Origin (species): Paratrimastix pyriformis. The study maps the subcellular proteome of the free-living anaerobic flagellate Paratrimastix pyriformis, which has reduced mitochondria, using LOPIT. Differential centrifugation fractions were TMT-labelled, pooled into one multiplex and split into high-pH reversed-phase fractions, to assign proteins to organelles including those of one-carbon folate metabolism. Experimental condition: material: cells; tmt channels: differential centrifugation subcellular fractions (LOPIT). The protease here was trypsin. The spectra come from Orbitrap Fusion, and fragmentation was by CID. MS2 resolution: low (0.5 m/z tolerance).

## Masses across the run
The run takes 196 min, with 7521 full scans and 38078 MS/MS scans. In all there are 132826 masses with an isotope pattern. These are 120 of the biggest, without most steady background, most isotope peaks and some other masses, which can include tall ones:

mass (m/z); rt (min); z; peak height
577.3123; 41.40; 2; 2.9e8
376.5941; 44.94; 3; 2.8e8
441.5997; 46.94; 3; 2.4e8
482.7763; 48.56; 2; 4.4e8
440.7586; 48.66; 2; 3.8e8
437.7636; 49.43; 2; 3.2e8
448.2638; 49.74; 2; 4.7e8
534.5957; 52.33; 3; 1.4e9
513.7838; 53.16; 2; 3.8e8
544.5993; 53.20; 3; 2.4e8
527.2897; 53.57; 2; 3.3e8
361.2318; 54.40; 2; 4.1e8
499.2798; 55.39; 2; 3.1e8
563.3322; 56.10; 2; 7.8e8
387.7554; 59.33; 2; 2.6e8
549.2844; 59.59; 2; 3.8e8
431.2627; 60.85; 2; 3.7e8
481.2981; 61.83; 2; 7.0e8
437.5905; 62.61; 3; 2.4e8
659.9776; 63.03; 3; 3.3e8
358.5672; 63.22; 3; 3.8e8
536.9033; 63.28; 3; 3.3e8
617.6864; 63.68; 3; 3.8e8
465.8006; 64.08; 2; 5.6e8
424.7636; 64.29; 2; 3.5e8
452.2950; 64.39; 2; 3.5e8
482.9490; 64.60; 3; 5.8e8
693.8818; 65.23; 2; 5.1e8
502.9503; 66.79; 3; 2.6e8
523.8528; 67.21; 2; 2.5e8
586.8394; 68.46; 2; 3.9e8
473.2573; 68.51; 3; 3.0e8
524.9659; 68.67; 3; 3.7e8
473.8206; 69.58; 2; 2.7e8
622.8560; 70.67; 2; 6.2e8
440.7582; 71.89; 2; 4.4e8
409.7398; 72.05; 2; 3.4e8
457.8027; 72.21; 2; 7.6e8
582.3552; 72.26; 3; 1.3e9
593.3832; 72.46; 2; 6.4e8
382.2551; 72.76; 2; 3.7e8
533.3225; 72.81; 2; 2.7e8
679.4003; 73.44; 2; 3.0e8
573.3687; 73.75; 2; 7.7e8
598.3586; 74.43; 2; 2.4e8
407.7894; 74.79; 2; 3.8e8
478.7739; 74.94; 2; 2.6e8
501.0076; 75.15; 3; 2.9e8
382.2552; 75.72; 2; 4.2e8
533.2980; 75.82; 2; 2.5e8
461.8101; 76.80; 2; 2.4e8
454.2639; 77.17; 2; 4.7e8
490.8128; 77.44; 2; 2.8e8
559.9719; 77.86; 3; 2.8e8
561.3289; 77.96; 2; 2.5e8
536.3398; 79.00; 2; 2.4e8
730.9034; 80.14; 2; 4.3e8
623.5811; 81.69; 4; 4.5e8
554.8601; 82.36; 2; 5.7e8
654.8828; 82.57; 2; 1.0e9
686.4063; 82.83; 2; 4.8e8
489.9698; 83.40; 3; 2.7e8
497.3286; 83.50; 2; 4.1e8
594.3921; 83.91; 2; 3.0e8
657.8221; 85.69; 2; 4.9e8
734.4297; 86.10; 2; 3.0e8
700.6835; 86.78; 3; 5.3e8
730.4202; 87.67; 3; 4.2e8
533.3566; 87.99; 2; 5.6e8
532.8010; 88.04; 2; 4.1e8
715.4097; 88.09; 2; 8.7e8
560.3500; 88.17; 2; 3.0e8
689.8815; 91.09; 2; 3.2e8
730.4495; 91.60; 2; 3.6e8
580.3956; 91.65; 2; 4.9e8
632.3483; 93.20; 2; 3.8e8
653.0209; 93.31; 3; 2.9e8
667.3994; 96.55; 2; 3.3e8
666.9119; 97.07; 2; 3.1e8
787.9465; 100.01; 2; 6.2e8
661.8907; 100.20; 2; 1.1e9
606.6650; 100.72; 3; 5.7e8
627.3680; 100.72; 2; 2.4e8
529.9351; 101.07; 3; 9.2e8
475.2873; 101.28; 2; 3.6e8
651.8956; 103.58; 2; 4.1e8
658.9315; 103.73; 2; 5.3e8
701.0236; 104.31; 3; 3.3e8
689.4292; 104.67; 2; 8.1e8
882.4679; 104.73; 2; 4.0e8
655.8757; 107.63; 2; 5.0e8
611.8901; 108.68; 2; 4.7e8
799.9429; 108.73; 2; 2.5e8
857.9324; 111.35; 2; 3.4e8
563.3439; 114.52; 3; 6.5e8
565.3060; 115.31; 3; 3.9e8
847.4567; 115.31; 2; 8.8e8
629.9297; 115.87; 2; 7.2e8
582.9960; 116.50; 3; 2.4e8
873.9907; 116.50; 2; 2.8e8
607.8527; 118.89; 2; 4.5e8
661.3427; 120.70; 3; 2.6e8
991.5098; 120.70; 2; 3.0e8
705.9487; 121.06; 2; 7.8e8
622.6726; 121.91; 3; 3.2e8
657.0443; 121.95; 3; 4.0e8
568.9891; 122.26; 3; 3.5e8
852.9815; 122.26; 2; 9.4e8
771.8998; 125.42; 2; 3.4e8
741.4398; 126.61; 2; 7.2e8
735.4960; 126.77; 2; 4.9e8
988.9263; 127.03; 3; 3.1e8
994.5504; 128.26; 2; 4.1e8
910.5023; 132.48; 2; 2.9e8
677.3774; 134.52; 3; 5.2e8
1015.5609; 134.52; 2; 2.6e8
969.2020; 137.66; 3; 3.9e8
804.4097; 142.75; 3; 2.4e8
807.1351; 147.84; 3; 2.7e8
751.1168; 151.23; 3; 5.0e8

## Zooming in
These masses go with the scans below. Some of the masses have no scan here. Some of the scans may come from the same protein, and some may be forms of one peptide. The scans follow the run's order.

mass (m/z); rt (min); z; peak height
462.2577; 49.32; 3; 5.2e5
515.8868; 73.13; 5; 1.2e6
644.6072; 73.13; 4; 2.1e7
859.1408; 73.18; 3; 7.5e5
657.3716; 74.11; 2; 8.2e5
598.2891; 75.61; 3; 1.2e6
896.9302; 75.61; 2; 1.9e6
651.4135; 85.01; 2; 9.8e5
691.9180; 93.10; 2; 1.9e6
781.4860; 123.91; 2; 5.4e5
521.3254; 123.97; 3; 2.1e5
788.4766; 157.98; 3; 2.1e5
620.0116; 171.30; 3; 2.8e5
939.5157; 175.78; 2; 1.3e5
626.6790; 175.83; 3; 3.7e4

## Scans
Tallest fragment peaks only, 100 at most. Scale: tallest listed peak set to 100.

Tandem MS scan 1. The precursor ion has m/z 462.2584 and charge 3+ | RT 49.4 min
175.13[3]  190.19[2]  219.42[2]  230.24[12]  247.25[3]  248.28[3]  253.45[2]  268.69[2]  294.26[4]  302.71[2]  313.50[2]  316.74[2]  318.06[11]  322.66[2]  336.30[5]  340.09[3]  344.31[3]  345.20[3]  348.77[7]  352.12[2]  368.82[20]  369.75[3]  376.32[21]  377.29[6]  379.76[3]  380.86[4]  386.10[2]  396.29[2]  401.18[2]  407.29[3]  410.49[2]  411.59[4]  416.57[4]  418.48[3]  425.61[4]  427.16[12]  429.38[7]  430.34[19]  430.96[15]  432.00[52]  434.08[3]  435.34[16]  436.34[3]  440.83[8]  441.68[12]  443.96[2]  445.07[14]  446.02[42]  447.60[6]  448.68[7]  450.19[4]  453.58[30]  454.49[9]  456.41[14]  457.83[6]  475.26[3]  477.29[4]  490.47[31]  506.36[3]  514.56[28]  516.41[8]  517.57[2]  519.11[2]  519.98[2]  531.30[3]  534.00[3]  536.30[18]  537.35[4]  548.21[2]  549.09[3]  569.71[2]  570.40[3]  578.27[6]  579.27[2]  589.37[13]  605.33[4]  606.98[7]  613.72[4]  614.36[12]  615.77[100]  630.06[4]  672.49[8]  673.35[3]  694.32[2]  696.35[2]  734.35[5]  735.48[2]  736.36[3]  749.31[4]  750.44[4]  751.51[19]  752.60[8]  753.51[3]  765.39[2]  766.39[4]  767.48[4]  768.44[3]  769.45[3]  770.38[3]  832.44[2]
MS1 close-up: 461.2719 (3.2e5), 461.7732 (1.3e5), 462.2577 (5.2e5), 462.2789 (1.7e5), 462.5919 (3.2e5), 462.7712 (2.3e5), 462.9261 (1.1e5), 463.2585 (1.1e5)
Ranked matches:
1. (tmt)-RFVGC(cam)C(cam)K(tmt), 80%
2. other, 20%
Assigned peaks: 376.32 = y1 | 536.30 = y2 | 696.35 = y3 | 427.16 = y5++ | 614.36 = b3-H2O | 456.41 = parent-H2O+++ | 537.35 = y2 13C

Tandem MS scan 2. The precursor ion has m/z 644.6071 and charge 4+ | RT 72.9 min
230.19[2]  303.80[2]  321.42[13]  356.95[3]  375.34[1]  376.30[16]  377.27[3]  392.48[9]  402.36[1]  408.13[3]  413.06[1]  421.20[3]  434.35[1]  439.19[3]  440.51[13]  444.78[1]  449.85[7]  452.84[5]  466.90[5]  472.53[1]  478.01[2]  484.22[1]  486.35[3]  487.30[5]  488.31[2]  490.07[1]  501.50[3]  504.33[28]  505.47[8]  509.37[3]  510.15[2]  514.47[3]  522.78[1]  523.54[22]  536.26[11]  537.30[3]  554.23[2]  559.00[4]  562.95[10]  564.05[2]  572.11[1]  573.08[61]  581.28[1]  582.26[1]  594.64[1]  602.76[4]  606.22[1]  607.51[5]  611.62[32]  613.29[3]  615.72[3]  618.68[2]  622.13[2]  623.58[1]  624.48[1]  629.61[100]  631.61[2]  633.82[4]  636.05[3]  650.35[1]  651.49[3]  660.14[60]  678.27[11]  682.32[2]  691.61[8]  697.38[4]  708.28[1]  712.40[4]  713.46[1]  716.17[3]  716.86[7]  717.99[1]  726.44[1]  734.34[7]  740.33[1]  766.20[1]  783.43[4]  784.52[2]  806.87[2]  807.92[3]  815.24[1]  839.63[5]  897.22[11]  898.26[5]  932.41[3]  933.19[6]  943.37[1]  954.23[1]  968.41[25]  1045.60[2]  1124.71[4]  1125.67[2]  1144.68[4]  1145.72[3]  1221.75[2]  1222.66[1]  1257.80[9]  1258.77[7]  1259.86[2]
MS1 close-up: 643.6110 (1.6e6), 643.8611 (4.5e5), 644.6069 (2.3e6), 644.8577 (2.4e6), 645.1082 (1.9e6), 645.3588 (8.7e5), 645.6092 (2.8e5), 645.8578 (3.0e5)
Ranked matches:
1. (tmt)-RPTSC(cam)TLVLPPPEDAAHQK(tmt), 99%
Assigned peaks: 376.30 = y1 | 504.33 = y2 | 321.42 = y3++ | 712.40 = y4 | 783.43 = y5 | 392.48 = y5++ | 449.85 = y6++ | 1124.71 = y8 | 562.95 = y8++ | 611.62 = y9++ | 660.14 = y10++ | 440.51 = y10+++ | 466.90 = b6++ | 523.54 = b7++ | 1144.68 = b8 | 573.08 = b8++ | 1257.80 = b9 | 629.61 = b9++ | 678.27 = b10++ | 839.63 = b13++ | 897.22 = b14++ | 968.41 = b16++ | 691.61 = b17+++ | 486.35 = y2-H2O | 487.30 = y2-NH3 | 377.27 = y1 13C | 488.31 = y2-NH3 13C | 505.47 = y2 13C | 713.46 = y4 13C | 784.52 = y5 13C | 1125.67 = y8 13C | 1145.72 = b8 13C | 1258.77 = b9 13C

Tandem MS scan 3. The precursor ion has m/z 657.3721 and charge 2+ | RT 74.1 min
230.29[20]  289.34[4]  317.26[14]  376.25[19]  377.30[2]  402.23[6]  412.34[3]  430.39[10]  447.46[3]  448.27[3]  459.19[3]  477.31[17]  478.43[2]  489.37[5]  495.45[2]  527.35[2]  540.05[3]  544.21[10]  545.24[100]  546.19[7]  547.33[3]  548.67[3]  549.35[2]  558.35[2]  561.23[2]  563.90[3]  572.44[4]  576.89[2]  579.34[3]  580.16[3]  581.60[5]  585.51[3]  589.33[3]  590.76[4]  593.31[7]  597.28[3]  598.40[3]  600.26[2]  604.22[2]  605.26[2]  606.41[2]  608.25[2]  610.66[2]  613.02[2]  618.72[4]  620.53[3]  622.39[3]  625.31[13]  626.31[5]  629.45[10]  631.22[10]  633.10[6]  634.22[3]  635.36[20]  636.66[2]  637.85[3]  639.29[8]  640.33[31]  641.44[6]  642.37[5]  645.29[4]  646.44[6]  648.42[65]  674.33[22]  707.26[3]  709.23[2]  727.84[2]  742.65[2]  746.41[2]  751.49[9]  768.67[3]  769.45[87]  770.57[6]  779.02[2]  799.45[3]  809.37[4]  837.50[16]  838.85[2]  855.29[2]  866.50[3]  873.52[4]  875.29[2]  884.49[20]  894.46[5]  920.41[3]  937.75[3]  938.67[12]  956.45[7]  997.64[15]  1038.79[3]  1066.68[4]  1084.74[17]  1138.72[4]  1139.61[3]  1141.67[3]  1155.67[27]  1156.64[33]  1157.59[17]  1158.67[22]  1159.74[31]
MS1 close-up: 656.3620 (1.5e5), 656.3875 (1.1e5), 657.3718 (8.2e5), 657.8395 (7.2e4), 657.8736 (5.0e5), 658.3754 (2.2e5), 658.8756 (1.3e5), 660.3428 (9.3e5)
Ranked matches:
1. (tmt)-SLDEYTK(tmt), 99%
Assigned peaks: 376.25 = y1 | 477.31 = y2 | 640.33 = y3 | 769.45 = y4 | 884.49 = y5 | 997.64 = y6 | 317.26 = b1 | 430.39 = b2 | 545.24 = b3 | 674.33 = b4 | 837.50 = b5 | 938.67 = b6 | 622.39 = y3-H2O | 751.49 = y4-H2O | 866.50 = y5-H2O | 412.34 = b2-H2O | 527.35 = b3-H2O | 920.41 = b6-H2O | 289.34 = a1 | 402.23 = a2 | 648.42 = parent-H2O++ | 377.30 = y1 13C | 478.43 = y2 13C | 546.19 = b3 13C | 641.44 = y3 13C | 770.57 = y4 13C

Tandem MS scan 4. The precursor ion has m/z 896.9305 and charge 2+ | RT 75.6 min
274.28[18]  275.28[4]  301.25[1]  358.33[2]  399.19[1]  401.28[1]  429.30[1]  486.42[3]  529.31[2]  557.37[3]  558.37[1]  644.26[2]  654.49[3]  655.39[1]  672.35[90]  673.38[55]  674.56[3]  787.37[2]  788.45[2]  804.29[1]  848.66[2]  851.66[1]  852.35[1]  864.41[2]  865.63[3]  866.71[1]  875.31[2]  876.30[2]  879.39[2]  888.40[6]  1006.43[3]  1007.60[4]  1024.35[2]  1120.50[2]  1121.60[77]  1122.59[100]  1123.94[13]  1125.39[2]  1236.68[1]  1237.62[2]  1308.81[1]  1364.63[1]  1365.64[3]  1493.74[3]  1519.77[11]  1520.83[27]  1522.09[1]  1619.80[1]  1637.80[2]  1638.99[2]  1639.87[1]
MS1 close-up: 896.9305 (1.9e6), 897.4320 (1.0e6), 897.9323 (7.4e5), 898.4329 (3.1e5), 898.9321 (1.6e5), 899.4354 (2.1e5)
Ranked matches:
1. (tmt)-AGAGASC(cam)AMDPSVDVR, 99%
Assigned peaks: 274.28 = y2 | 672.35 = y6 | 486.42 = b4 | 644.26 = b6 | 1006.43 = b9 | 1121.60 = b10 | 1519.77 = b14

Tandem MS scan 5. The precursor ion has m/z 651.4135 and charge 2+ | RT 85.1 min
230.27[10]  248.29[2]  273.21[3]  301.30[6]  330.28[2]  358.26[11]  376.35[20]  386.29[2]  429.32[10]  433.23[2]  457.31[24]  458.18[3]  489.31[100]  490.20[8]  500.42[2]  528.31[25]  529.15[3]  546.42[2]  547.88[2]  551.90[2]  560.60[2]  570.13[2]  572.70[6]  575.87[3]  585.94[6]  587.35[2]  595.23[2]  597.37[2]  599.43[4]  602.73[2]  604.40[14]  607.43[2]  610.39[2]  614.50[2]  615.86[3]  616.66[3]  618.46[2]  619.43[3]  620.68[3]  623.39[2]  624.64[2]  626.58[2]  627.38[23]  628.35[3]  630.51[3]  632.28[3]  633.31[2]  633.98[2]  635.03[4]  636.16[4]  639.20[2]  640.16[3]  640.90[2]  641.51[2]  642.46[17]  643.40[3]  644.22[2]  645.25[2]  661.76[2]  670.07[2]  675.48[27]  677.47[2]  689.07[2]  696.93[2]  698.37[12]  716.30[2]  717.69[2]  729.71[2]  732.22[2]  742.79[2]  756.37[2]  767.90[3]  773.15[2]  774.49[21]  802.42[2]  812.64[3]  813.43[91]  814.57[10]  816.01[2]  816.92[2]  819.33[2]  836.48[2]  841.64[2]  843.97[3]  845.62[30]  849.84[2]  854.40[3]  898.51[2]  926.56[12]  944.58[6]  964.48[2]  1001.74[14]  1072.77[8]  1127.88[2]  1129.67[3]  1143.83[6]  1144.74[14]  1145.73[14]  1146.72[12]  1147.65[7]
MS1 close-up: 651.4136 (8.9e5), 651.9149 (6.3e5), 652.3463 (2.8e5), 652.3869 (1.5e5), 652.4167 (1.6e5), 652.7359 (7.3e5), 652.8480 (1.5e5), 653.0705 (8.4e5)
Ranked matches:
1. (tmt)-QVAGLDLK(tmt), 99%
Assigned peaks: 376.35 = y1 | 489.31 = y2 | 604.40 = y3 | 774.49 = y5 | 845.62 = y6 | 944.58 = y7 | 358.26 = b1 | 457.31 = b2 | 528.31 = b3 | 698.37 = b5 | 813.43 = b6 | 926.56 = b7 | 429.32 = a2 | 500.42 = a3 | 642.46 = parent-H2O++ | 458.18 = b2 13C | 490.20 = y2 13C | 529.15 = b3 13C | 814.57 = b6 13C

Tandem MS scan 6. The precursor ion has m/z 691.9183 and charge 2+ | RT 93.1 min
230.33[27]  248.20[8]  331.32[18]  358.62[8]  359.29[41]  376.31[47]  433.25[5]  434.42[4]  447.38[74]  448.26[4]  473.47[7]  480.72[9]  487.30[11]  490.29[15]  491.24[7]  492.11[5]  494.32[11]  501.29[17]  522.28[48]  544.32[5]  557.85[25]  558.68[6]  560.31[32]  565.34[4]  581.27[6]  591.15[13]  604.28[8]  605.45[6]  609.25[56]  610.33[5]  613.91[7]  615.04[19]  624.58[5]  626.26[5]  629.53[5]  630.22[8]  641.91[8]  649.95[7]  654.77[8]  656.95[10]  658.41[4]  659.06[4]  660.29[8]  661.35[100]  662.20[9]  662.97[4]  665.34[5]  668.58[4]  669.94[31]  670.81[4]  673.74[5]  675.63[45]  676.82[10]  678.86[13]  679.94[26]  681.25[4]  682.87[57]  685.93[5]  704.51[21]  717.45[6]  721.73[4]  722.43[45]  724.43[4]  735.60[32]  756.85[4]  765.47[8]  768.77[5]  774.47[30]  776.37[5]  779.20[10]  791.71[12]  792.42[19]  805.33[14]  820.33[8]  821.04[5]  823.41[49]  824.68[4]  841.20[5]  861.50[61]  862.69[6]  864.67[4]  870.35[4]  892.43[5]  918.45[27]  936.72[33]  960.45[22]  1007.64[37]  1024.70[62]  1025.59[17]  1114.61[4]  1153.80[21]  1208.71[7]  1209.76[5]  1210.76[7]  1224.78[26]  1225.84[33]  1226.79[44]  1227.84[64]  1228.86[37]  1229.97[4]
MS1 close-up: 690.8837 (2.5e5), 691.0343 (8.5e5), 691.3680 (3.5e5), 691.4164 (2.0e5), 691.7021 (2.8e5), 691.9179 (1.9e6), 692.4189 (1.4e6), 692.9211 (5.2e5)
Ranked matches:
1. (tmt)-EYSITIAK(tmt), 99%
Assigned peaks: 376.31 = y1 | 447.38 = y2 | 560.31 = y3 | 661.35 = y4 | 774.47 = y5 | 861.50 = y6 | 1024.70 = y7 | 359.29 = b1 | 522.28 = b2 | 609.25 = b3 | 722.43 = b4 | 823.41 = b5 | 936.72 = b6 | 1007.64 = b7 | 591.15 = b3-H2O | 704.51 = b4-H2O | 805.33 = b5-H2O | 918.45 = b6-H2O | 494.32 = a2 | 581.27 = a3 | 331.32 = a1 or y4++ | 682.87 = parent-H2O++ | 448.26 = y2 13C | 610.33 = b3 13C | 662.20 = y4 13C | 862.69 = y6 13C | 1025.59 = y7 13C

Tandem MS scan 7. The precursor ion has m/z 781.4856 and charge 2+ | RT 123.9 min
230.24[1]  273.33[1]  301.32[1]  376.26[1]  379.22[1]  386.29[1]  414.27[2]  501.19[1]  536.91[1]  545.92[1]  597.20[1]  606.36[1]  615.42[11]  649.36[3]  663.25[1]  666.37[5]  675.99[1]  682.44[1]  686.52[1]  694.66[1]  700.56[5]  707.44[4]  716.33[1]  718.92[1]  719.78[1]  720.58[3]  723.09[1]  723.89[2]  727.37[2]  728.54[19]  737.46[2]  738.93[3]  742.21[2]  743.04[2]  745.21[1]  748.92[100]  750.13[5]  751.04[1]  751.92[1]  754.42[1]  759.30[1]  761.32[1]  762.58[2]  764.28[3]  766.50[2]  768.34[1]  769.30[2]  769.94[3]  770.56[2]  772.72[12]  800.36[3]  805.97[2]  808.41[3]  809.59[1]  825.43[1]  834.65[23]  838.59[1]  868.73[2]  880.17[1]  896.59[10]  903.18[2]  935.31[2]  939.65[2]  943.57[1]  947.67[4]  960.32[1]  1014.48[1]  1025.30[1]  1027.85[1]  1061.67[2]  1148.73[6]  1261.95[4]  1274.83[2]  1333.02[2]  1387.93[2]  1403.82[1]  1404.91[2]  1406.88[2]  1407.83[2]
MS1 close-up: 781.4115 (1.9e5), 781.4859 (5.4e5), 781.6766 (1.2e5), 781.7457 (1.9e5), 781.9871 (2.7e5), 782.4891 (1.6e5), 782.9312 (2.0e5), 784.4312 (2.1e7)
Ranked matches:
1. (tmt)-ALSNLPAPPALLR, 99%
Assigned peaks: 666.37 = y6 | 737.46 = y7 | 834.65 = y8 | 947.67 = y9 | 1061.67 = y10 | 1148.73 = y11 | 1261.95 = y12 | 414.27 = b2 | 615.42 = b4 | 728.54 = b5 | 896.59 = b7 | 1274.83 = b11 | 649.36 = y6-NH3 | 720.58 = y7-NH3 | 808.41 = b6-NH3 | 700.56 = a5 | 772.72 = parent-H2O++ | 809.59 = b6-NH3 13C

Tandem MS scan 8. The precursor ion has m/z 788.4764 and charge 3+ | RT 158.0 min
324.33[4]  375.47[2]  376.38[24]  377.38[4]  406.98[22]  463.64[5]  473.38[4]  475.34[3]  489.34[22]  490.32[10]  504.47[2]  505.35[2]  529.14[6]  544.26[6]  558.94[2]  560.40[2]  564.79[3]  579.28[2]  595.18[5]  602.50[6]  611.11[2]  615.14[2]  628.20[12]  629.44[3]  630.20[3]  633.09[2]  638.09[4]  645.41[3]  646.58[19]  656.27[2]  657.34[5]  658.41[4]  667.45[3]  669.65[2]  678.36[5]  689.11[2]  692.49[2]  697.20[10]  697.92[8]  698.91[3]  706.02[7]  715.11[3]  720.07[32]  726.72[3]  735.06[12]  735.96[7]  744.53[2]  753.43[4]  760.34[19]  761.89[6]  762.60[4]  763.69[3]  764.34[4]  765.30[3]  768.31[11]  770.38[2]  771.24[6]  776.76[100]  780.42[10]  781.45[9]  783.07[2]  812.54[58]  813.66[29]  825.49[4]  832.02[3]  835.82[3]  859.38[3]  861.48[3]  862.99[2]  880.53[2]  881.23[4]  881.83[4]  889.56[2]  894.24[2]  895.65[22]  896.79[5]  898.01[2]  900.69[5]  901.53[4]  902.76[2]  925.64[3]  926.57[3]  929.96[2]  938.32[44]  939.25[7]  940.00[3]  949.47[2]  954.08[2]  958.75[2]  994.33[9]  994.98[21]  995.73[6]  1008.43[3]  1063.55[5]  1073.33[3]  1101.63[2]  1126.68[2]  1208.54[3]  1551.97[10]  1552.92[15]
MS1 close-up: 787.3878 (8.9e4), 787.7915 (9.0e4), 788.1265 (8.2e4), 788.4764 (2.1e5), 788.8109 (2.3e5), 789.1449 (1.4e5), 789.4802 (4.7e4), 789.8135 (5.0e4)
Ranked matches:
1. (tmt)-PVLNQNPPSDFIPLILK(tmt), 99%
Assigned peaks: 376.38 = y1 | 489.34 = y2 | 602.50 = y3 | 812.54 = y5 | 406.98 = y5++ | 925.64 = y6 | 735.06 = y11++ | 895.65 = b6 | 646.58 = b10++ | 720.07 = b11++ | 1551.97 = b12 | 776.76 = b12++ | 938.32 = b15++ | 994.98 = b16++ | 377.38 = y1 13C | 813.66 = y5 13C | 896.79 = b6 13C

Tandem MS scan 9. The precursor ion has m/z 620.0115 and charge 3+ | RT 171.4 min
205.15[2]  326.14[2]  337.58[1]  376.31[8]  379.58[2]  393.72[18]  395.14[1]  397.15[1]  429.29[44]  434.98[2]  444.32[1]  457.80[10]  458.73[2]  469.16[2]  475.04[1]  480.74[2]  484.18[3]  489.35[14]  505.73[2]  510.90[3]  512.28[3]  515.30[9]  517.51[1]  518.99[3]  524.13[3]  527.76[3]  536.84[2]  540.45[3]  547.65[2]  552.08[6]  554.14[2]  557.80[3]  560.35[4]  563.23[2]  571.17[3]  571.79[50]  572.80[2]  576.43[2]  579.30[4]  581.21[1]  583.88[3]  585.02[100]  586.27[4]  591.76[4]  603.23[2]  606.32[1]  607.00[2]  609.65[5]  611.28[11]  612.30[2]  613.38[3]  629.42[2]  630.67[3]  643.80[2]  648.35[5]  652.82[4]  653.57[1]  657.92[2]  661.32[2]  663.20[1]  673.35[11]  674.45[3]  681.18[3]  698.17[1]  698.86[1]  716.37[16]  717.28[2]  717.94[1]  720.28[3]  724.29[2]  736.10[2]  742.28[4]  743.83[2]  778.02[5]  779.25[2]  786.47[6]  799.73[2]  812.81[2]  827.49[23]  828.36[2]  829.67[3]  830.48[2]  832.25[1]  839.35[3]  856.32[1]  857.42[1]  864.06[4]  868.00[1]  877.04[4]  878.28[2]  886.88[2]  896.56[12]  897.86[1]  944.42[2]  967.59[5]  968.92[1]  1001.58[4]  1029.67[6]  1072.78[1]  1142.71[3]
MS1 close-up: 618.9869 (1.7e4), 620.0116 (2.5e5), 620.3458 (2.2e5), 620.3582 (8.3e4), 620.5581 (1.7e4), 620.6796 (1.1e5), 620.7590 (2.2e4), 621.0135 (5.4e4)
Ranked matches:
1. (tmt)-GLC(cam)IIAGDISPIDVVS, 90%
Assigned peaks: 716.37 = y7 | 944.42 = y9 | 1001.58 = y10 | 560.35 = b3 | 673.35 = b4 | 786.47 = b5 | 393.72 = b5++ | 429.29 = b6++ | 457.80 = b7++ | 1029.67 = b8 | 515.30 = b8++ | 1142.71 = b9 | 571.79 = b9++ | 827.49 = b14++ | 877.04 = b15++ | 611.28 = y6-H2O | 896.56 = b7-H2O | 612.30 = y6-H2O 13C | 674.45 = b4 13C | 717.28 = y7 13C

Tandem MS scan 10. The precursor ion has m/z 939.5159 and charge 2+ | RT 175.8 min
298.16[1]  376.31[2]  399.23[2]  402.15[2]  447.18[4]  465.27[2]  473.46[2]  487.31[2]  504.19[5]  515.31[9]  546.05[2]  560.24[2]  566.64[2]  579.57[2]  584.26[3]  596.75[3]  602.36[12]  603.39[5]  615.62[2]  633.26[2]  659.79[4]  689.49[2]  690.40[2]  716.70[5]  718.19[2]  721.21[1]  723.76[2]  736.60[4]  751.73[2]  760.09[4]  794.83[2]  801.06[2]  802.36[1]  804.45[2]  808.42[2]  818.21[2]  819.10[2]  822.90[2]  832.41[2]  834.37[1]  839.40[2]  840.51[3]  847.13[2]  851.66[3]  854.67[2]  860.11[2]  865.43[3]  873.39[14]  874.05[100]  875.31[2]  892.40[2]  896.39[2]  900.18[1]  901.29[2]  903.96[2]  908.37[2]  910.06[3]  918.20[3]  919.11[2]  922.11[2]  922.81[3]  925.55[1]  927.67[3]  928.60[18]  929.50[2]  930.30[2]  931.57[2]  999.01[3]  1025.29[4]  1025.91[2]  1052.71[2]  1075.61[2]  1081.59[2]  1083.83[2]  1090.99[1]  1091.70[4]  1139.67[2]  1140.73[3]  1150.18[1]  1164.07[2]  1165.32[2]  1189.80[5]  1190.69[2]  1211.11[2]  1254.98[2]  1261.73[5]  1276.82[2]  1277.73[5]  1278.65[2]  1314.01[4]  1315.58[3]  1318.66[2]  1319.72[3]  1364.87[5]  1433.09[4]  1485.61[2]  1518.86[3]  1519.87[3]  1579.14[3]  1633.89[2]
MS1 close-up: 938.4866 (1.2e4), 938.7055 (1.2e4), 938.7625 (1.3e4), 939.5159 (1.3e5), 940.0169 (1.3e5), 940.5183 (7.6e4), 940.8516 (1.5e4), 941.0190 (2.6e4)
Ranked matches:
1. (tmt)-ATLSPPFFVELSNIN, 90%
Assigned peaks: 447.18 = y4 | 560.24 = y5 | 689.49 = y6 | 402.15 = b2 | 515.31 = b3 | 602.36 = b4 | 1189.80 = b9 | 1518.86 = b12 | 584.26 = b4-H2O | 487.31 = a3 | 603.39 = b4 13C | 1190.69 = b9 13C | 1519.87 = b12 13C

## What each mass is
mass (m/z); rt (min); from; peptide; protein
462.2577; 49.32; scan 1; (tmt)-RFVGC(cam)C(cam)K(tmt) (uncertain); Nucleolar RNA-associated family protein (A0ABQ8U1U5), if the peptide is right
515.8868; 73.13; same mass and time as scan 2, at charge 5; (tmt)-RPTSC(cam)TLVLPPPEDAAHQK(tmt); H/ACA ribonucleoprotein complex subunit 2 (A0ABQ8UZV7)
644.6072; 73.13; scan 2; (tmt)-RPTSC(cam)TLVLPPPEDAAHQK(tmt); H/ACA ribonucleoprotein complex subunit 2 (A0ABQ8UZV7)
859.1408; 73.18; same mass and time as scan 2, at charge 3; (tmt)-RPTSC(cam)TLVLPPPEDAAHQK(tmt); H/ACA ribonucleoprotein complex subunit 2 (A0ABQ8UZV7)
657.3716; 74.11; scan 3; (tmt)-SLDEYTK(tmt); Flagellar associated protein (A0ABQ8U8Q7)
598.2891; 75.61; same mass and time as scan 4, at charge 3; (tmt)-AGAGASC(cam)AMDPSVDVR; Importin subunit beta-2 (A0ABQ8UJC2)
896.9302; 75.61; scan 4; (tmt)-AGAGASC(cam)AMDPSVDVR; Importin subunit beta-2 (A0ABQ8UJC2)
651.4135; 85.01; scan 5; (tmt)-QVAGLDLK(tmt); Importin subunit beta-2 (A0ABQ8UJC2)
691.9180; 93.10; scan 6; (tmt)-EYSITIAK(tmt); Importin subunit beta-2 (A0ABQ8UJC2)
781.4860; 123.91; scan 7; (tmt)-ALSNLPAPPALLR; Flagellar associated protein (A0ABQ8U8Q7)
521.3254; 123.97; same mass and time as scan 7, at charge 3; (tmt)-ALSNLPAPPALLR; Flagellar associated protein (A0ABQ8U8Q7)
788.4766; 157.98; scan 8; (tmt)-PVLNQNPPSDFIPLILK(tmt); Importin subunit beta-2 (A0ABQ8UJC2)
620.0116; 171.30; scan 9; (tmt)-GLC(cam)IIAGDISPIDVVS; H/ACA ribonucleoprotein complex subunit 2 (A0ABQ8UZV7)
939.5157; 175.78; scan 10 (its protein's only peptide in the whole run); (tmt)-ATLSPPFFVELSNIN; Uncharacterized protein (A0ABQ8UR90) (rests on one peptide)
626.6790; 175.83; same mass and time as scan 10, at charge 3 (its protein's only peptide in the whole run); (tmt)-ATLSPPFFVELSNIN; Uncharacterized protein (A0ABQ8UR90) (rests on one peptide)

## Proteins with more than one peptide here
- Scans 2 and 9: 2 peptides of H/ACA ribonucleoprotein complex subunit 2 (PAPYR_959, A0ABQ8UZV7). These scans cover residues 50-65 and 95-113 of its 132 residues.
- Scans 3 and 7: 2 peptides of Flagellar associated protein (PAPYR_9293, A0ABQ8U8Q7). These scans cover residues 523-535 and 906-912 of its 921 residues.
- Scans 4, 5, 6 and 8: 4 peptides of Importin subunit beta-2 (PAPYR_4614, A0ABQ8UJC2). These scans cover residues 65-72, 190-197, 223-238 and 302-318 of its 957 residues.